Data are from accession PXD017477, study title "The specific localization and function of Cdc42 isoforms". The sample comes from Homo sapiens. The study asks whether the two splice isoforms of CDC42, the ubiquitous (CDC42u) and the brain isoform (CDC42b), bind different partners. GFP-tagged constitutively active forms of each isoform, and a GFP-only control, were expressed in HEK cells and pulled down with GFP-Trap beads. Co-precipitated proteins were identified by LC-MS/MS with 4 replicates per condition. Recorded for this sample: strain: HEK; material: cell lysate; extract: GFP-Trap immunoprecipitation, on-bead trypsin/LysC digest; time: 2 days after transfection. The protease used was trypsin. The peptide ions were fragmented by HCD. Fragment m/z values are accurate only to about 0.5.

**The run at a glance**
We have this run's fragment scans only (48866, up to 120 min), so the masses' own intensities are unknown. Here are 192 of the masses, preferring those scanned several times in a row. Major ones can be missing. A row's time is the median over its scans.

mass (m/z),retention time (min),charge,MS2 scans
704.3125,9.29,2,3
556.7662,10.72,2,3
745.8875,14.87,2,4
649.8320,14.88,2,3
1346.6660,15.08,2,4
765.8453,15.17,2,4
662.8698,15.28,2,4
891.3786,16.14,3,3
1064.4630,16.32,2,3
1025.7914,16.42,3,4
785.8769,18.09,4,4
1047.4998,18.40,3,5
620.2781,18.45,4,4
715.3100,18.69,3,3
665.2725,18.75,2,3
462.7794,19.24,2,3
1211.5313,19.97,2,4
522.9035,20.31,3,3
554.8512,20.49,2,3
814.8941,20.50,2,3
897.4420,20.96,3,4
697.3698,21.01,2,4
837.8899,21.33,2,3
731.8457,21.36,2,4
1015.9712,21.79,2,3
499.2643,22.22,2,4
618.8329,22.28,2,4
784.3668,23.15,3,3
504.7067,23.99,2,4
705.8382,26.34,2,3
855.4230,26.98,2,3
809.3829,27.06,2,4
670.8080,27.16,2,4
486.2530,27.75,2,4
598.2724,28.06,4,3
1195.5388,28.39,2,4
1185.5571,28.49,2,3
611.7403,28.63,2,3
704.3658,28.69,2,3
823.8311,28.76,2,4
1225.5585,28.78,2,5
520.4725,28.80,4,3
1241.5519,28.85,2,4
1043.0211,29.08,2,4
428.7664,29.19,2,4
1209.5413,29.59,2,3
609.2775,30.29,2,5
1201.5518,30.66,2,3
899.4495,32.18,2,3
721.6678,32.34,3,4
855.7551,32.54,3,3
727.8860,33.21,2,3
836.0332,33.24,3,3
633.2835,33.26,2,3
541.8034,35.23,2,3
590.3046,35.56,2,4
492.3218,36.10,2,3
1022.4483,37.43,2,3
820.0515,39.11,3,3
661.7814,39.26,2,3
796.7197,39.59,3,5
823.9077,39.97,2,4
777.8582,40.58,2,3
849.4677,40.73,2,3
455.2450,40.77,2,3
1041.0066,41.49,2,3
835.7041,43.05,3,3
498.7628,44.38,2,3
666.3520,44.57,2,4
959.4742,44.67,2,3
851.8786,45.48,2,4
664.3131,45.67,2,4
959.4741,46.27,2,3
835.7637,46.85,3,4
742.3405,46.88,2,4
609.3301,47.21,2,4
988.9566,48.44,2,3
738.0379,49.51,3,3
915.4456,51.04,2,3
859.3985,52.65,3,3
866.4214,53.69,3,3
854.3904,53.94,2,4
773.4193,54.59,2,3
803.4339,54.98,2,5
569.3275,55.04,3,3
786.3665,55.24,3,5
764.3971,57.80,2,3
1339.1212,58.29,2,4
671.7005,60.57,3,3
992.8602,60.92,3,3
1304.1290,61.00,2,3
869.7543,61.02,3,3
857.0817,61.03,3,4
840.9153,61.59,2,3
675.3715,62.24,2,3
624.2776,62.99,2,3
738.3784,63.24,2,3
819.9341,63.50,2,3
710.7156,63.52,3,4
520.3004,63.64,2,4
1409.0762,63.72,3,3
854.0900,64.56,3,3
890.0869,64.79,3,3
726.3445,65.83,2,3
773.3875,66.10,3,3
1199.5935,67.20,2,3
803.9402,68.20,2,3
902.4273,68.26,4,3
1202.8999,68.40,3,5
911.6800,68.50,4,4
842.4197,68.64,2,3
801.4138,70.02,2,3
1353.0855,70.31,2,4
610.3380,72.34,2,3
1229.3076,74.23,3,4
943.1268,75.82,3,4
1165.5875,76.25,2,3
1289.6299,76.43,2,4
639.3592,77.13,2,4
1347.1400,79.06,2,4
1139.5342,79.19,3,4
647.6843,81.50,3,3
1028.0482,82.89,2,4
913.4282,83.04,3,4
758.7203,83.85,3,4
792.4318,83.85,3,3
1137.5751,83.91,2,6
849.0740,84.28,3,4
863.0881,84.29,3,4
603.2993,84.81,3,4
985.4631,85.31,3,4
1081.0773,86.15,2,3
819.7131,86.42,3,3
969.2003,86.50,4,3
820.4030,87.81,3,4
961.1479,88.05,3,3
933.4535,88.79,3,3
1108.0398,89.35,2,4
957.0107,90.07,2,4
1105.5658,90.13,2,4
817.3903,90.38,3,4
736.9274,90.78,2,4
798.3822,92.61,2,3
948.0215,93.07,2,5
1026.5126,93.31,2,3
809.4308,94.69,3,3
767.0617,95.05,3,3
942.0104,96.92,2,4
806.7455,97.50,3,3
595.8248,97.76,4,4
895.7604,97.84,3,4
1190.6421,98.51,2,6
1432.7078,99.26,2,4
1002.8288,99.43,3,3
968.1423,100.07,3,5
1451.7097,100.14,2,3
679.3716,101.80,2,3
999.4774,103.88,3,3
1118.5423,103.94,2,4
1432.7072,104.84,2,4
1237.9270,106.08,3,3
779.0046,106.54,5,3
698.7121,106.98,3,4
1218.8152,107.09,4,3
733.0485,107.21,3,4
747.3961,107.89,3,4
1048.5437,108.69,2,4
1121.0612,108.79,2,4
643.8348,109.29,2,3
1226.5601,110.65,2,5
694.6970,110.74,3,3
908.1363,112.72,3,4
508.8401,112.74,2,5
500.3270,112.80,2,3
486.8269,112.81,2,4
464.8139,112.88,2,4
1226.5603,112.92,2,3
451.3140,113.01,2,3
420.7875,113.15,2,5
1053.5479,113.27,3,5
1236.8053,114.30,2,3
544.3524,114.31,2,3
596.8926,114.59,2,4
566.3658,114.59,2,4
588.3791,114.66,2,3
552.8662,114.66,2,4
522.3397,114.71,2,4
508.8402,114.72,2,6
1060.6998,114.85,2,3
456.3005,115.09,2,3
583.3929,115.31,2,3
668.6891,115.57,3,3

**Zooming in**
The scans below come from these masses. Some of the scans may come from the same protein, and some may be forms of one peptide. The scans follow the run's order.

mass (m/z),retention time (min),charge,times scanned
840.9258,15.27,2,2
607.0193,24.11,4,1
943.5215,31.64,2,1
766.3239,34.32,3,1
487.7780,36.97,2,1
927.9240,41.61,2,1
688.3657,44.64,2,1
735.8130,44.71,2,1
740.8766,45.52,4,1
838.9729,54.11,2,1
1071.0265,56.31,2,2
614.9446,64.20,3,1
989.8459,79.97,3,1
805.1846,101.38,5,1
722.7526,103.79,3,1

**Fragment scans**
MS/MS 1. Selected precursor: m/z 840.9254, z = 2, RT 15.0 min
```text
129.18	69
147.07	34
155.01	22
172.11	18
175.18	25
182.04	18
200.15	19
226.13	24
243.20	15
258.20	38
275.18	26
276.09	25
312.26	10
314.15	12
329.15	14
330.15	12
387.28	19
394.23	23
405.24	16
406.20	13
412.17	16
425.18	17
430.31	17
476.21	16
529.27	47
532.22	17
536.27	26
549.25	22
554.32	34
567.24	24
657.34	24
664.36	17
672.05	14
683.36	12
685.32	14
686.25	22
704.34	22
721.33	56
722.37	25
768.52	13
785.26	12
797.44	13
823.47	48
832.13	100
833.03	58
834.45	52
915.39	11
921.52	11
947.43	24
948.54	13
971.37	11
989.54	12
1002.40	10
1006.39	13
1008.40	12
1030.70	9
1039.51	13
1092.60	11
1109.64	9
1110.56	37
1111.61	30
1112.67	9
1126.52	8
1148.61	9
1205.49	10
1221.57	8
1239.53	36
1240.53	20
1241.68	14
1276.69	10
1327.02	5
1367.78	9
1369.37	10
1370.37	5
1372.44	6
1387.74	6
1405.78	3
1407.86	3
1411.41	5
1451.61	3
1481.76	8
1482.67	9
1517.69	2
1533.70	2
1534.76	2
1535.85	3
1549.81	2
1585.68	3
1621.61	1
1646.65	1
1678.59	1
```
Rank 1: QANKEYLLGSTAEEK
Confidence: 99%
Runners-up: none found
Source protein: Eukaryotic translation elongation factor 1 epsilon-1 (EEF1E1, O43324)
Annotation:
- y1-H2O, 129.18
- y1, 147.07
- a2, 172.11
- b2-H2O, 182.04
- b2, 200.15
- y2, 276.09
- b3, 314.15
- y3, 405.24
- b4-NH3, 425.18
- y4, 476.21
- b5-NH3, 554.32
- y6, 664.36
- y7, 721.33
- y7 isotope, 722.37
- precursor-H2O(2+), 832.13
- y8, 834.45
- y9, 947.43
- y9 isotope, 948.54
- a9, 989.54
- y10, 1110.56
- y10 isotope, 1111.61
- b11, 1205.49
- y11-H2O, 1221.57
- y11, 1239.53
- y11 isotope, 1240.53
- b12, 1276.69
- y12, 1367.78
- b13-H2O, 1387.74
- b13, 1405.78
- y13, 1481.76
- b14-NH3, 1517.69
- y14-NH3, 1535.85

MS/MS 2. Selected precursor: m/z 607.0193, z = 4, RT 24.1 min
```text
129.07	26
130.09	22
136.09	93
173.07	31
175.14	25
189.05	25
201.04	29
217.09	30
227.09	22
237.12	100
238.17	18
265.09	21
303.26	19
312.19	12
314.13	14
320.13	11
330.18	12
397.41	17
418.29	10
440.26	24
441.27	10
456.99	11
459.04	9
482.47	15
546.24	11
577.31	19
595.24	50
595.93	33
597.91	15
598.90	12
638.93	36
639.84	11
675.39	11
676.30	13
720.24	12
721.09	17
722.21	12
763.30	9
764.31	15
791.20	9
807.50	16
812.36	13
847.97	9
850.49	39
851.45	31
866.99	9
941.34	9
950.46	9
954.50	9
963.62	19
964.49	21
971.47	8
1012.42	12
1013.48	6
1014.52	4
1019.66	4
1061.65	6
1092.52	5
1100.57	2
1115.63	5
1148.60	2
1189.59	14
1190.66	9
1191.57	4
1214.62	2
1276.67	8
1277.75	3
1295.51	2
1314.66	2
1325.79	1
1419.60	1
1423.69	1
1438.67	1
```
Rank 1: TYSECEDGTYSPEISWHHRK
Confidence: 90%
Runners-up: none found
Source protein: Phosphatidylserine synthase 1 (PTDSS1, P48651)
Annotation:
- y1-H2O, 129.07
- immonium Y, 136.09
- a2, 237.12
- b2, 265.09
- y2, 303.26
- y3, 440.26
- y7(2+), 482.47
- y4, 577.31
- y9(2+), 595.24
- y10(2+), 638.93
- y11(2+), 720.24
- y5, 763.30
- y14-H2O(2+), 847.97
- y6, 850.49
- y7, 963.62
- y8, 1092.52
- y9, 1189.59
- y9 isotope, 1190.66
- y10, 1276.67
- y10 isotope, 1277.75

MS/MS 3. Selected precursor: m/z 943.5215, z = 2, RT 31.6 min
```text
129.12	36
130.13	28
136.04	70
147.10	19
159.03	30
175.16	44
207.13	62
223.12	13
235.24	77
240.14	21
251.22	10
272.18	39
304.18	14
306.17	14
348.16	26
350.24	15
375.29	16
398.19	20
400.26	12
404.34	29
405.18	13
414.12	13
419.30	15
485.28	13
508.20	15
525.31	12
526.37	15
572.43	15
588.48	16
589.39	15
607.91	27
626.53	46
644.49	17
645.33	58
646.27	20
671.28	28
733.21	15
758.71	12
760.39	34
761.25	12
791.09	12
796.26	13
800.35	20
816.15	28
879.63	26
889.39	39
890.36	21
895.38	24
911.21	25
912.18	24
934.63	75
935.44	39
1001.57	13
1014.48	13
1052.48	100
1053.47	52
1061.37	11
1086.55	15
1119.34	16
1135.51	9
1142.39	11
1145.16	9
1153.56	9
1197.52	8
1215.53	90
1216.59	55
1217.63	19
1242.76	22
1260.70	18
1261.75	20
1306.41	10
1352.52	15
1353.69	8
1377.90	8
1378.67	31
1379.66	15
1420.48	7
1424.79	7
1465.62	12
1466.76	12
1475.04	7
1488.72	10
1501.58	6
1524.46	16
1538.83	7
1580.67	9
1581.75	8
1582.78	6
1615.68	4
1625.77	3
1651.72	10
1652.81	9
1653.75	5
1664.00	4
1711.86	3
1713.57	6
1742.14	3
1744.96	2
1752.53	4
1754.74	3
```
Rank 1: KIRLDTETEGVPSTAIR
Confidence: 90%
Runners-up: none found
Source protein: Cyclin-dependent kinase 2 (CDK2, P24941)
Annotation:
- y1, 175.16
- b3, 398.19
- b5, 626.53
- y6, 644.49
- y8, 800.35
- y16(2+), 879.63
- precursor-H2O(2+), 934.63
- b9, 1086.55
- b11, 1242.76
- y12, 1260.70
- y14, 1488.72
- b16, 1711.86

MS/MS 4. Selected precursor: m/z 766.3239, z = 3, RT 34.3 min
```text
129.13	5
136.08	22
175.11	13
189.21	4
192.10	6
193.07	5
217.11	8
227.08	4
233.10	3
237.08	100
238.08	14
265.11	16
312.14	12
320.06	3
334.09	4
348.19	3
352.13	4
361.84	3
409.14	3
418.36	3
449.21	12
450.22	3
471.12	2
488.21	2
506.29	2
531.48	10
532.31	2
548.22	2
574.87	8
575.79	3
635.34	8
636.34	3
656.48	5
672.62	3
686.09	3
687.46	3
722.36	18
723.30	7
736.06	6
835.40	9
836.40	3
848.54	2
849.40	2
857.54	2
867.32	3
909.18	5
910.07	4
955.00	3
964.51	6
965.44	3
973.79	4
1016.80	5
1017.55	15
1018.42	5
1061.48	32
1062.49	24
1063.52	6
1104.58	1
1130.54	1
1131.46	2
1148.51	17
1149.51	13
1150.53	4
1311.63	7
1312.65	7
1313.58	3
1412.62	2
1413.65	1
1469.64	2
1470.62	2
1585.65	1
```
Relative to scan 2, this peptide measures about 128.10 Da lighter. Recurring here: that scan's b2. Moved by the same mass: scan 2's y2 to 175.11 (y1 here), y3 to 312.14 (y2 here), y4 to 449.21 (y3 here), y5 to 635.34 (y4 here), y6 to 722.36 (y5 here).
Rank 1: TYSECEDGTYSPEISWHHR
Confidence: 90%
Runners-up: none found
Source protein: Phosphatidylserine synthase 1 (PTDSS1, P48651)
Annotation:
- immonium Y, 136.08
- y1, 175.11
- a2, 237.08
- b2, 265.11
- y2, 312.14
- b3-H2O, 334.09
- b3, 352.13
- y5(2+), 361.84
- y6(2+), 418.36
- y3, 449.21
- y3 isotope, 450.22
- y8(2+), 531.48
- y9(2+), 574.87
- y4, 635.34
- y4 isotope, 636.34
- y10(2+), 656.48
- y5, 722.36
- y5 isotope, 723.30
- y6, 835.40
- y6 isotope, 836.40
- y14(2+), 857.54
- b8-H2O, 867.32
- y15(2+), 909.18
- y7, 964.51
- y7 isotope, 965.44
- y8, 1061.48
- y8 isotope, 1062.49
- y9, 1148.51
- y9 isotope, 1149.51
- y10, 1311.63
- y10 isotope, 1312.65
- y11, 1412.62
- y11 isotope, 1413.65
- y12, 1469.64
- y12 isotope, 1470.62

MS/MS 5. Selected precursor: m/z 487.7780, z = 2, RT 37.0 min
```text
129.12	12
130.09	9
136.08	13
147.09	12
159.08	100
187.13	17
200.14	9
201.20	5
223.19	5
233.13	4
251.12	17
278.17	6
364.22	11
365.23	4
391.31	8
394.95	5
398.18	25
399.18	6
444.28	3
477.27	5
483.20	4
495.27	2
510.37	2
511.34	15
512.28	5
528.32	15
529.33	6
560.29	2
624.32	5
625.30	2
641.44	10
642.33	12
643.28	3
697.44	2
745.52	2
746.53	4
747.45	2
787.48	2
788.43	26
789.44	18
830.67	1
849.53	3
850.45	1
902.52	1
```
Rank 1: SVFLHLMK
Confidence: 99%
Runners-up: none found
Source protein: TELO2-interacting protein 1 homolog (TTI1, O43156)
Annotation:
- y1-H2O, 129.12
- y1, 147.09
- a2, 159.08
- b2, 187.13
- y2, 278.17
- y3, 391.31
- y6(2+), 394.95
- y7(2+), 444.28
- y4-H2O, 510.37
- y4-NH3, 511.34
- y4-NH3 isotope, 512.28
- y4, 528.32
- y4 isotope, 529.33
- y5-NH3, 624.32
- y5-NH3 isotope, 625.30
- y5, 641.44
- b6, 697.44
- y6, 788.43

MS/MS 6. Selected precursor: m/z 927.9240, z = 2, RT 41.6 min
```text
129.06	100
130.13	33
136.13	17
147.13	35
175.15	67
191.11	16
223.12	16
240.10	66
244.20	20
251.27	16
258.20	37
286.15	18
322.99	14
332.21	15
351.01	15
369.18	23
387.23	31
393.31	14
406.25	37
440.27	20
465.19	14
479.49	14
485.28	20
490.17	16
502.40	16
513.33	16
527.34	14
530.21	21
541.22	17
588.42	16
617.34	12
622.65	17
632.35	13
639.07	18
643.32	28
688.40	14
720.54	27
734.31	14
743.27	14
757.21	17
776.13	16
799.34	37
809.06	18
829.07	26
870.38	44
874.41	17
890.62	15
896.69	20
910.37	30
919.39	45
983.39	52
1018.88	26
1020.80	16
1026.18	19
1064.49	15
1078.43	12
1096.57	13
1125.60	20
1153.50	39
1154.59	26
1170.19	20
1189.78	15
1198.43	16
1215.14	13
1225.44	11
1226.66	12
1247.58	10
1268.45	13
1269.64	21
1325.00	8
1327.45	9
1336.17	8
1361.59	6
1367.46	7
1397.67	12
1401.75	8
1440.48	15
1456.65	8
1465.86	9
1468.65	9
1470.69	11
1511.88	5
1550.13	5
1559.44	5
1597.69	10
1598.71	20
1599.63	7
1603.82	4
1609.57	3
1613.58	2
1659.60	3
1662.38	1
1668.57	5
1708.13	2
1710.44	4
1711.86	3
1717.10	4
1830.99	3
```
Rank 1: EKEAEDGIIAYDDCGVK
Confidence: 90%
Runners-up: none found
Source protein: Cold shock domain-containing protein E1 (CSDE1, O75534)
Annotation:
- y1-H2O, 129.06
- immonium Y, 136.13
- y1, 147.13
- b2-H2O, 240.10
- b2, 258.20
- y3-NH3, 286.15
- b3-H2O, 369.18
- b3, 387.23
- y4, 406.25
- b4-H2O, 440.27
- y7, 799.34
- y8, 870.38
- precursor-H2O(2+), 919.39
- y9, 983.39
- y10, 1096.57
- y11, 1153.50
- y11 isotope, 1154.59
- y12, 1268.45
- y13, 1397.67
- y14, 1468.65
- y15, 1597.69
- b15, 1609.57

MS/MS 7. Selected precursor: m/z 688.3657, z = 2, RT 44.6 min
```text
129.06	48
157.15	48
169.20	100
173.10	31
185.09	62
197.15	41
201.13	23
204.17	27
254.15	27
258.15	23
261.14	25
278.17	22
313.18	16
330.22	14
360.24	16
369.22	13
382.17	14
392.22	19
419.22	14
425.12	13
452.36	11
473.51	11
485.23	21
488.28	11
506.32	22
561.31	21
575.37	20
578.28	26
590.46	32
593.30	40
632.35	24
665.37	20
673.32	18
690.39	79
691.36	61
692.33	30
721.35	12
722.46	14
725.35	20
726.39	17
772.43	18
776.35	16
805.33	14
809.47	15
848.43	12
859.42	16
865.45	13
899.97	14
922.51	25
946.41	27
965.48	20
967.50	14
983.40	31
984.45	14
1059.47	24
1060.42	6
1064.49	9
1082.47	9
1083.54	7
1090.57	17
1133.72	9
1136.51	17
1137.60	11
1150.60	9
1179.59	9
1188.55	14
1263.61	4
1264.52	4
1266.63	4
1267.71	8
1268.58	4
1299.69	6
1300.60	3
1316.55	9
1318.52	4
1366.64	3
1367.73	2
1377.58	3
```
Rank 1: no peptide assigned

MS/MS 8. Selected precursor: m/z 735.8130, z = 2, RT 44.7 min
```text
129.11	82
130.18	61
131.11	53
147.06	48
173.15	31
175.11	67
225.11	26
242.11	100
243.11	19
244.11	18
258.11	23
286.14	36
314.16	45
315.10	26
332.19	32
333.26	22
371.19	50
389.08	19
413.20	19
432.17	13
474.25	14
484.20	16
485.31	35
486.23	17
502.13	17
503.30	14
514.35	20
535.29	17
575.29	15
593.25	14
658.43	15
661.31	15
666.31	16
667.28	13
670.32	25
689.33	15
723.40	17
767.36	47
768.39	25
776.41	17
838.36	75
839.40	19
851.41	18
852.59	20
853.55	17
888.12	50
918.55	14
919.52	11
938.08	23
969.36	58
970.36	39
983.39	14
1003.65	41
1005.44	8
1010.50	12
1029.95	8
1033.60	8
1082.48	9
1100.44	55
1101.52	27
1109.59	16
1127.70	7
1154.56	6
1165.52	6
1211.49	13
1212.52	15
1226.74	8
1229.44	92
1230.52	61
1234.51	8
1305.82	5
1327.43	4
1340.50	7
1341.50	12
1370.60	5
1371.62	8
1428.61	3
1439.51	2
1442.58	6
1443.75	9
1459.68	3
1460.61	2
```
Rank 1: LQEMMATMCQER
Confidence: 90%
Runners-up: none found
Source protein: tRNA N6-adenosine threonylcarbamoyltransferase (OSGEP, Q9NPF4)
Annotation:
- y1, 175.11
- b2-NH3, 225.11
- b2, 242.11
- y2-H2O, 286.14
- b3, 371.19
- y3, 432.17
- a4, 474.25
- b4-H2O, 484.20
- y8(2+), 485.31
- b4, 502.13
- y4, 535.29
- y5, 666.31
- y6, 767.36
- y6 isotope, 768.39
- y7, 838.36
- y7 isotope, 839.40
- y8, 969.36
- y8 isotope, 970.36
- y9-H2O, 1082.48
- y9, 1100.44
- y9 isotope, 1101.52
- y10-H2O, 1211.49
- y10-NH3, 1212.52
- y10, 1229.44
- y10 isotope, 1230.52
- y11-NH3, 1340.50

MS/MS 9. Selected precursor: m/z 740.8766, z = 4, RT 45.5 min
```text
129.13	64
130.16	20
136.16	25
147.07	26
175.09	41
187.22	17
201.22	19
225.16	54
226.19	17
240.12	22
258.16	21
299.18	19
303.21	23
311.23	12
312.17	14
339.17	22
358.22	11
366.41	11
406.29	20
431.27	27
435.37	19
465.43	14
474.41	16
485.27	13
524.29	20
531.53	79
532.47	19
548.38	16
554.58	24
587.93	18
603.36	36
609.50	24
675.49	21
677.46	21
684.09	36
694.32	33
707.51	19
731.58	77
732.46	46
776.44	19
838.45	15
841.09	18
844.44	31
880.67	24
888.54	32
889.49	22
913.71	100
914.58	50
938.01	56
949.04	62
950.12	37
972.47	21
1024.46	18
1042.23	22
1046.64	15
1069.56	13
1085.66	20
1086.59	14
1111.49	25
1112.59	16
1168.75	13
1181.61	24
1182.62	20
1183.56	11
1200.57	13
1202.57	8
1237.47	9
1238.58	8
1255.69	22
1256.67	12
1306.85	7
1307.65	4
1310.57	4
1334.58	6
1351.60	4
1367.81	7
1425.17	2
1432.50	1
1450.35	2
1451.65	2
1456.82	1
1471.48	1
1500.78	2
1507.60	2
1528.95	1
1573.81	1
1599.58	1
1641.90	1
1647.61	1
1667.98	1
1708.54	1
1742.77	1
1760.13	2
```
Rank 1: KFACNGTVIEHPEYGEVIQLQGDQRK picked at isotope +1
Confidence: 90%
Runners-up: none found
Source protein: Eukaryotic translation initiation factor 1 (EIF1, P41567) (or a close relative)
Annotation:
- y1-H2O, 129.13
- immonium Y, 136.16
- y1, 147.07
- b2-H2O, 258.16
- y2, 303.21
- b6(2+), 311.23
- y6(2+), 366.41
- y3, 431.27
- y5, 603.36
- a7, 694.32
- y6, 731.58
- y6 isotope, 732.46
- y7, 844.44
- y15(2+), 880.67
- b16(2+), 888.54
- b17(2+), 938.01
- y16(2+), 949.04
- y8, 972.47
- y9, 1085.66
- y9 isotope, 1086.59
- b11, 1200.57
- y22(2+), 1255.69

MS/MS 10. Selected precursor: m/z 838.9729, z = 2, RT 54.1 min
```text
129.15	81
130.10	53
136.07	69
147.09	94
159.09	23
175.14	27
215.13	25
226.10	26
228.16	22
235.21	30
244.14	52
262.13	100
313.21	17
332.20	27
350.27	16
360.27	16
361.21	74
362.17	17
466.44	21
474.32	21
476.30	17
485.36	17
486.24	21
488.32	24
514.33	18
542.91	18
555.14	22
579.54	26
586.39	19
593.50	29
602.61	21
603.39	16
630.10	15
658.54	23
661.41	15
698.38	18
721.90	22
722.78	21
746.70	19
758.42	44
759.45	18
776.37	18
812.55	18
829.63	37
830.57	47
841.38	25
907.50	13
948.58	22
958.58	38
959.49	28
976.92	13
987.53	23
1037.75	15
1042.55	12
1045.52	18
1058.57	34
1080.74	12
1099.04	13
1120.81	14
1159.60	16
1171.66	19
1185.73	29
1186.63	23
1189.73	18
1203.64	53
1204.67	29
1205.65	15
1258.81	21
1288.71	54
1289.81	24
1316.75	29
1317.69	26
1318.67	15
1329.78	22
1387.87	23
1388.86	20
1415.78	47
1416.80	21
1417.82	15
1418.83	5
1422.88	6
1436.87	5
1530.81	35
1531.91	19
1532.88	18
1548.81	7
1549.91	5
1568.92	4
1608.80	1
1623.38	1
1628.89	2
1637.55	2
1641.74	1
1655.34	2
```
Rank 1: YAPRPIFISGTIVDK
Confidence: 99%
Runners-up: none found
Source protein: Methionine synthase (MTR, Q99707)
Annotation:
- y1-H2O, 129.15
- y1, 147.09
- b2, 235.21
- y2-H2O, 244.14
- y2, 262.13
- b3, 332.20
- y7(2+), 360.27
- y3, 361.21
- y3 isotope, 362.17
- y4, 474.32
- b4, 488.32
- b6, 698.38
- y13(2+), 721.90
- precursor-H2O(2+), 829.63
- b8, 958.58
- b8 isotope, 959.49
- b9, 1045.52
- y11-H2O, 1171.66
- b11-H2O, 1185.73
- y11, 1189.73
- b11, 1203.64
- b11 isotope, 1204.67
- b12, 1316.75
- b12 isotope, 1317.69
- b13, 1415.78
- b13 isotope, 1416.80
- b14, 1530.81
- b14 isotope, 1531.91

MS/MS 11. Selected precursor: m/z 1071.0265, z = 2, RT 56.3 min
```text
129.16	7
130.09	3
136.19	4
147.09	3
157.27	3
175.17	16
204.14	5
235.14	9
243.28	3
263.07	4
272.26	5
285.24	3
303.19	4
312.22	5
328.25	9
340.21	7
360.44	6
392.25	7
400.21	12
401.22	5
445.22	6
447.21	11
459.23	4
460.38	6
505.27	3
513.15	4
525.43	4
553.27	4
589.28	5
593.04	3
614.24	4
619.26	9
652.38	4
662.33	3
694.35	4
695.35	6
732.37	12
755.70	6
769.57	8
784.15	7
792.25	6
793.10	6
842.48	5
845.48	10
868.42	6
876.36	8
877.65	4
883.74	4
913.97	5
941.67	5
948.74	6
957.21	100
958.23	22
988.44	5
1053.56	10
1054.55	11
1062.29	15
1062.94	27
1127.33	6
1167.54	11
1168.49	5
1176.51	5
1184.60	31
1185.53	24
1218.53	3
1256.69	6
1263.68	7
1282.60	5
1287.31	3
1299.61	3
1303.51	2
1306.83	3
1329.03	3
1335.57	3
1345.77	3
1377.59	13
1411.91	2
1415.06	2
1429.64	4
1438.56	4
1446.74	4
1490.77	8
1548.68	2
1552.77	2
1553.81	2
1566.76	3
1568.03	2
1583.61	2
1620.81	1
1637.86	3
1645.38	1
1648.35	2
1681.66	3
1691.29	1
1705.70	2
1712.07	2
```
Rank 1: IDVMVHFDLPQQEERER
Confidence: 99%
Runners-up: none found
Source protein: ATPase family AAA domain-containing protein 3B (ATAD3B, Q5T9A4)
Annotation:
- y1, 175.17
- b3, 328.25
- b4, 459.23
- y3, 460.38
- y4, 589.28
- y9(2+), 593.04
- b6, 695.35
- b7, 842.48
- y15(2+) or b8, 957.21
- y8-H2O, 1053.56
- y8-NH3, 1054.55
- precursor-H2O(2+), 1062.29
- precursor-NH3(2+), 1062.94
- b10, 1167.54
- b10 isotope, 1168.49
- y9, 1184.60
- y9 isotope, 1185.53
- y10-NH3, 1282.60
- y10, 1299.61
- y11-NH3, 1429.64
- y11, 1446.74
- b13, 1552.77
- b13 isotope, 1553.81
- y12-NH3, 1566.76
- y12, 1583.61
- b14, 1681.66

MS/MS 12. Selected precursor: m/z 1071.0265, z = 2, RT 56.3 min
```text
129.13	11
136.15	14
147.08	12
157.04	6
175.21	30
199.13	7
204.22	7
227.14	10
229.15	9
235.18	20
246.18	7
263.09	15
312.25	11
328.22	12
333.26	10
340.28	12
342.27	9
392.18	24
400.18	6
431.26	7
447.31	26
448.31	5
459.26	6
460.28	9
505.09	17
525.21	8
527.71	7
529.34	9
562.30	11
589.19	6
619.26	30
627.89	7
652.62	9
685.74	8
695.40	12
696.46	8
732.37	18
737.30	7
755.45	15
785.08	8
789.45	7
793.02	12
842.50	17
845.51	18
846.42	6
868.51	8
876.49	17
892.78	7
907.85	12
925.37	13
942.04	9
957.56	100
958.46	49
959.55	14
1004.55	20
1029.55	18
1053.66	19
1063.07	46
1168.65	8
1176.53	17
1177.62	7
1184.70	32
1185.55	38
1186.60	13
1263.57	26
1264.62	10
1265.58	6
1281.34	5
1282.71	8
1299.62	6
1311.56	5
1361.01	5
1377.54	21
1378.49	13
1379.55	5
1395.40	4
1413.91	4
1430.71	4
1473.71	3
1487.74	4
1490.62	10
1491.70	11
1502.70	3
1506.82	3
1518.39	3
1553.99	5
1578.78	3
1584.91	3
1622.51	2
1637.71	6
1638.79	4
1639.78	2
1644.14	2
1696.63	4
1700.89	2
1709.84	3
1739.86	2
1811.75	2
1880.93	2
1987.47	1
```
Same precursor as scan 11 and at about the same time. Recurring here: that scan's b4, b6, b7, y1, y3, y4, y9 and y10.
Rank 1: IDVMVHFDLPQQEERER
Confidence: 99%
Runners-up: none found
Source protein: ATPase family AAA domain-containing protein 3B (ATAD3B, Q5T9A4)
Annotation:
- y1-H2O, 157.04
- y1, 175.21
- b2, 229.15
- b3, 328.22
- a4, 431.26
- b4, 459.26
- y3, 460.28
- y4, 589.19
- b6, 695.40
- b7, 842.50
- y14(2+), 907.85
- b8, 957.56
- b8 isotope, 958.46
- y9, 1184.70
- y10-NH3, 1282.71
- y10, 1299.62

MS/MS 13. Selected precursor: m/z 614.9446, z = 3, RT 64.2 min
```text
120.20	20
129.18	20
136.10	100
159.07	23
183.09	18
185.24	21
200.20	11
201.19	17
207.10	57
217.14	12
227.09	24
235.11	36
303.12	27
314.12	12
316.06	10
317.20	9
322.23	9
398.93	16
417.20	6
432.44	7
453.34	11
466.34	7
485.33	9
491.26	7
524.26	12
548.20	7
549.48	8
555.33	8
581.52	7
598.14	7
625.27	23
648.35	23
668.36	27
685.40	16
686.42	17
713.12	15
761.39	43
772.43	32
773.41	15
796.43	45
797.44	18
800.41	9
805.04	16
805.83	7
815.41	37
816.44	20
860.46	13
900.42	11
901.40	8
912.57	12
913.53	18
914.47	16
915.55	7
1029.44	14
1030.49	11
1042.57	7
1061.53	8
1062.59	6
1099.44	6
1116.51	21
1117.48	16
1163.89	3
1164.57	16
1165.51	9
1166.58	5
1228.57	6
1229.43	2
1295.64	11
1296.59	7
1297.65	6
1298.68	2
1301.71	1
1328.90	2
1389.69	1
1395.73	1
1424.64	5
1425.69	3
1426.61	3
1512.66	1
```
Rank 1: YASPEMCFVFSDRYK
Confidence: 90%
Runners-up: none found
Source protein: Adenylosuccinate lyase (ADSL, P30566)
Annotation:
- immonium F, 120.20
- y1-H2O, 129.18
- immonium Y, 136.10
- a2, 207.10
- b2-H2O, 217.14
- b2, 235.11
- b3, 322.23
- y3, 466.34
- b5, 548.20
- y4, 581.52
- y10(2+), 648.35
- y5, 668.36
- y11(2+), 713.12
- y12(2+), 761.39
- y13(2+), 805.04
- y6, 815.41
- y6 isotope, 816.44
- y8, 1061.53
- y8 isotope, 1062.59
- y9, 1164.57
- y9 isotope, 1165.51
- y10, 1295.64
- y10 isotope, 1296.59
- y11, 1424.64
- y11 isotope, 1425.69

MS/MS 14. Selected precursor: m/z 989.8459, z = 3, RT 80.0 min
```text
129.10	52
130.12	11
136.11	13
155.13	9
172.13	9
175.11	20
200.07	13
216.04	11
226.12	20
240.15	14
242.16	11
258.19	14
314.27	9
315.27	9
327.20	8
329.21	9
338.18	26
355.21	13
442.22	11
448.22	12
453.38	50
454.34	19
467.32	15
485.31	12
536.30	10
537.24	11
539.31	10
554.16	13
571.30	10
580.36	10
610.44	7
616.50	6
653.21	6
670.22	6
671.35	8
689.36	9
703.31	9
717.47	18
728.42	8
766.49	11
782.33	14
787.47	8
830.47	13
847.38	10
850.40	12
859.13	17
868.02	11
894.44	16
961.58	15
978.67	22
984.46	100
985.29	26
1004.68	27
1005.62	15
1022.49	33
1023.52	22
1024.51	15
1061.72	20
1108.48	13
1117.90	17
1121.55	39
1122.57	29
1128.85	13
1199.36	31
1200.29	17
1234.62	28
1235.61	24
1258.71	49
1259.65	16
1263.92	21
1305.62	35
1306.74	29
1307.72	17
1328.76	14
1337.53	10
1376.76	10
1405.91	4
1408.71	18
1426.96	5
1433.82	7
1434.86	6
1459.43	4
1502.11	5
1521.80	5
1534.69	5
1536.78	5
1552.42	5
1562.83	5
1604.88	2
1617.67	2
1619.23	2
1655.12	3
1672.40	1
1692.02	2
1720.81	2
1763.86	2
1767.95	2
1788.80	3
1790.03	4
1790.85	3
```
Against scan 1, the neutral mass is about 1286.68 Da heavier. Recurring here: that scan's b2 and b3. Shifted by that mass: that scan's y1 to 1433.82 (y11 here), y2 to 1562.83 (y12 here).
Rank 1: QANKEYLLGSTAEEKAIVQQWLEYR
Confidence: 99%
Runners-up: none found
Source protein: Eukaryotic translation elongation factor 1 epsilon-1 (EEF1E1, O43324)
Annotation:
- immonium Y, 136.11
- a2, 172.13
- y1, 175.11
- b2, 200.07
- b3, 314.27
- y2, 338.18
- b4, 442.22
- y3, 467.32
- b5-NH3, 554.16
- b5, 571.30
- y4, 580.36
- y10(2+), 653.21
- y17(3+), 670.22
- b13(2+), 703.31
- y11(2+), 717.47
- y5, 766.49
- y12(2+), 782.33
- b7-NH3, 830.47
- b7, 847.38
- y6, 894.44
- y17(2+), 1004.68
- y7, 1022.49
- y7 isotope, 1023.52
- y19(2+), 1117.90
- y8, 1121.55
- y8 isotope, 1122.57
- y20(2+), 1199.36
- y9, 1234.62
- y9 isotope, 1235.61
- b12-H2O, 1258.71
- b12-H2O isotope, 1259.65
- y21(2+), 1263.92
- y10, 1305.62
- y10 isotope, 1306.74
- y11, 1433.82
- y11 isotope, 1434.86
- b14, 1534.69
- y12, 1562.83

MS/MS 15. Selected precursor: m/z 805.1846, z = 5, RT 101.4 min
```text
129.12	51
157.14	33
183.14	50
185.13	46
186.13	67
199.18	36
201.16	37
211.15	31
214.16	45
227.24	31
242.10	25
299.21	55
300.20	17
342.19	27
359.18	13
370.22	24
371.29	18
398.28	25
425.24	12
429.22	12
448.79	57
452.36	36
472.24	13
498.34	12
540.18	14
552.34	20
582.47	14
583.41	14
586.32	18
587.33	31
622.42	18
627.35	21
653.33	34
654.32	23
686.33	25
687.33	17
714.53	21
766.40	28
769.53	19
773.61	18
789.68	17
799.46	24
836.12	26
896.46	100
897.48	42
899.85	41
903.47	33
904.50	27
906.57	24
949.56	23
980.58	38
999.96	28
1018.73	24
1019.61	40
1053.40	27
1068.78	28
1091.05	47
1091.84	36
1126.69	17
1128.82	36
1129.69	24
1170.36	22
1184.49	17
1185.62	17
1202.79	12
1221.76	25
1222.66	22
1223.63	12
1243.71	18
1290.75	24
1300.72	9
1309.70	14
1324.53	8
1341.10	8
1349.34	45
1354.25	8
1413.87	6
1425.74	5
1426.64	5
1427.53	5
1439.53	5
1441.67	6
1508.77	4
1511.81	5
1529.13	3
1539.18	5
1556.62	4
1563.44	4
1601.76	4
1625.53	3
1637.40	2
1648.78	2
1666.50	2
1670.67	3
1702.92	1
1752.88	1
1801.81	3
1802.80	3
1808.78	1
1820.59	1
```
Rank 1: LANVQLLDTDGGFVHSDGAISCHDMFDFLHLTGGGYAK
Confidence: 90%
Runners-up: none found
Source protein: Platelet-activating factor acetylhydrolase IB subunit alpha2 (PAFAH1B2, P68402)
Annotation:
- y1-H2O, 129.12
- a2, 157.14
- b2, 185.13
- b3, 299.21
- a4, 370.22
- b4, 398.28
- y9(2+), 452.36
- a5, 498.34
- y6, 552.34
- y11(2+), 582.47
- b6-NH3, 622.42
- y7, 653.33
- y8, 766.40
- y9, 903.47
- y28(3+), 980.58
- y18(2+), 999.96
- y31(3+), 1091.05
- y32(3+), 1128.82
- y23(2+), 1221.76
- y27(2+), 1441.67
- y14, 1556.62
- y16, 1808.78

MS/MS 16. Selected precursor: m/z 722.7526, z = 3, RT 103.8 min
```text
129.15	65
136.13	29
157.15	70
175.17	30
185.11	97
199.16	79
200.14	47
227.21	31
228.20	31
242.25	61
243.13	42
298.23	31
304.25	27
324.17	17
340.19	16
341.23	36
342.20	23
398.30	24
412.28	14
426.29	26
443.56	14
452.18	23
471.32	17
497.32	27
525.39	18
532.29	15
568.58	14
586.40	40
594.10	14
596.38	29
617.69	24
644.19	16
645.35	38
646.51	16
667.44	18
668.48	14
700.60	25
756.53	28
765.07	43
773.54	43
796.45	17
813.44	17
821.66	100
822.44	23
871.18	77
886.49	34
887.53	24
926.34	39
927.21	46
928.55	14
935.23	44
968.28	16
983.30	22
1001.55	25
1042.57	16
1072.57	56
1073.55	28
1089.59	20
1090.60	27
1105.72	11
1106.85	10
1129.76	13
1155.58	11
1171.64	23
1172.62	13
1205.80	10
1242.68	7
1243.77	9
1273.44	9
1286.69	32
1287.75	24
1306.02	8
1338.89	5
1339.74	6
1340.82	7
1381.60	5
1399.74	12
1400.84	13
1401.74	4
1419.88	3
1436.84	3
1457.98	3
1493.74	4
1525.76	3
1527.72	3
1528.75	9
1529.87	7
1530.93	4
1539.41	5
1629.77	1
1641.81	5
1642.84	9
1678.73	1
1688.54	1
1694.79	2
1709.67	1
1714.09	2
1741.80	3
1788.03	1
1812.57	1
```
Rank 1: ALIQVLELDVADIKIVEER
Confidence: 99%
Runners-up: none found
Source protein: TELO2-interacting protein 1 homolog (TTI1, O43156)
Annotation:
- a2 or y1-H2O, 157.15
- y1, 175.17
- b2, 185.11
- b3, 298.23
- y2, 304.25
- a4, 398.30
- b4, 426.29
- a5, 497.32
- b5, 525.39
- y4, 532.29
- y10(2+), 586.40
- y11(2+), 644.19
- y5, 645.35
- y5 isotope, 646.51
- y12(2+), 700.60
- y13(2+), 765.07
- y6, 773.54
- y14(2+), 821.66
- y15(2+), 871.18
- y7, 886.49
- y7 isotope, 887.53
- y16(2+), 935.23
- y8, 1001.55
- y9, 1072.57
- y9 isotope, 1073.55
- y10, 1171.64
- y10 isotope, 1172.62
- y11, 1286.69
- y11 isotope, 1287.75
- y12, 1399.74
- y12 isotope, 1400.84
- y13, 1528.75
- y13 isotope, 1529.87
- y14, 1641.81

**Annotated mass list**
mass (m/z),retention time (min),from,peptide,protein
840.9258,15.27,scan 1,QANKEYLLGSTAEEK,EEF1E1
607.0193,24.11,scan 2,TYSECEDGTYSPEISWHHRK,PTDSS1
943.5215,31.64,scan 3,KIRLDTETEGVPSTAIR,CDK2
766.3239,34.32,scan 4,TYSECEDGTYSPEISWHHR,PTDSS1
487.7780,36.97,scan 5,SVFLHLMK,TTI1
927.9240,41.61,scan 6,EKEAEDGIIAYDDCGVK,CSDE1
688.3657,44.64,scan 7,unlabelled,-
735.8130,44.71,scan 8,LQEMMATMCQER,OSGEP
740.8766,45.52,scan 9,KFACNGTVIEHPEYGEVIQLQGDQRK picked at isotope +1,EIF1 (or a close relative)
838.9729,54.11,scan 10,YAPRPIFISGTIVDK,MTR
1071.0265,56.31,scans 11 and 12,IDVMVHFDLPQQEERER,ATAD3B
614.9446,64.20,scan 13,YASPEMCFVFSDRYK,ADSL
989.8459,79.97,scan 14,QANKEYLLGSTAEEKAIVQQWLEYR,EEF1E1
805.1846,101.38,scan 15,LANVQLLDTDGGFVHSDGAISCHDMFDFLHLTGGGYAK,PAFAH1B2
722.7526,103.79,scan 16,ALIQVLELDVADIKIVEER,TTI1

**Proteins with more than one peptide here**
- Scans 1 and 14: 2 peptides of Eukaryotic translation elongation factor 1 epsilon-1 (EEF1E1, O43324). These scans cover residues 54-78 of its 174 residues.
- Scans 2 and 4: 2 peptides of Phosphatidylserine synthase 1 (PTDSS1, P48651). These scans cover residues 415-434 of its 473 residues.
- Scans 5 and 16: 2 peptides of TELO2-interacting protein 1 homolog (TTI1, O43156). These scans cover residues 431-449 and 1029-1036 of its 1089 residues.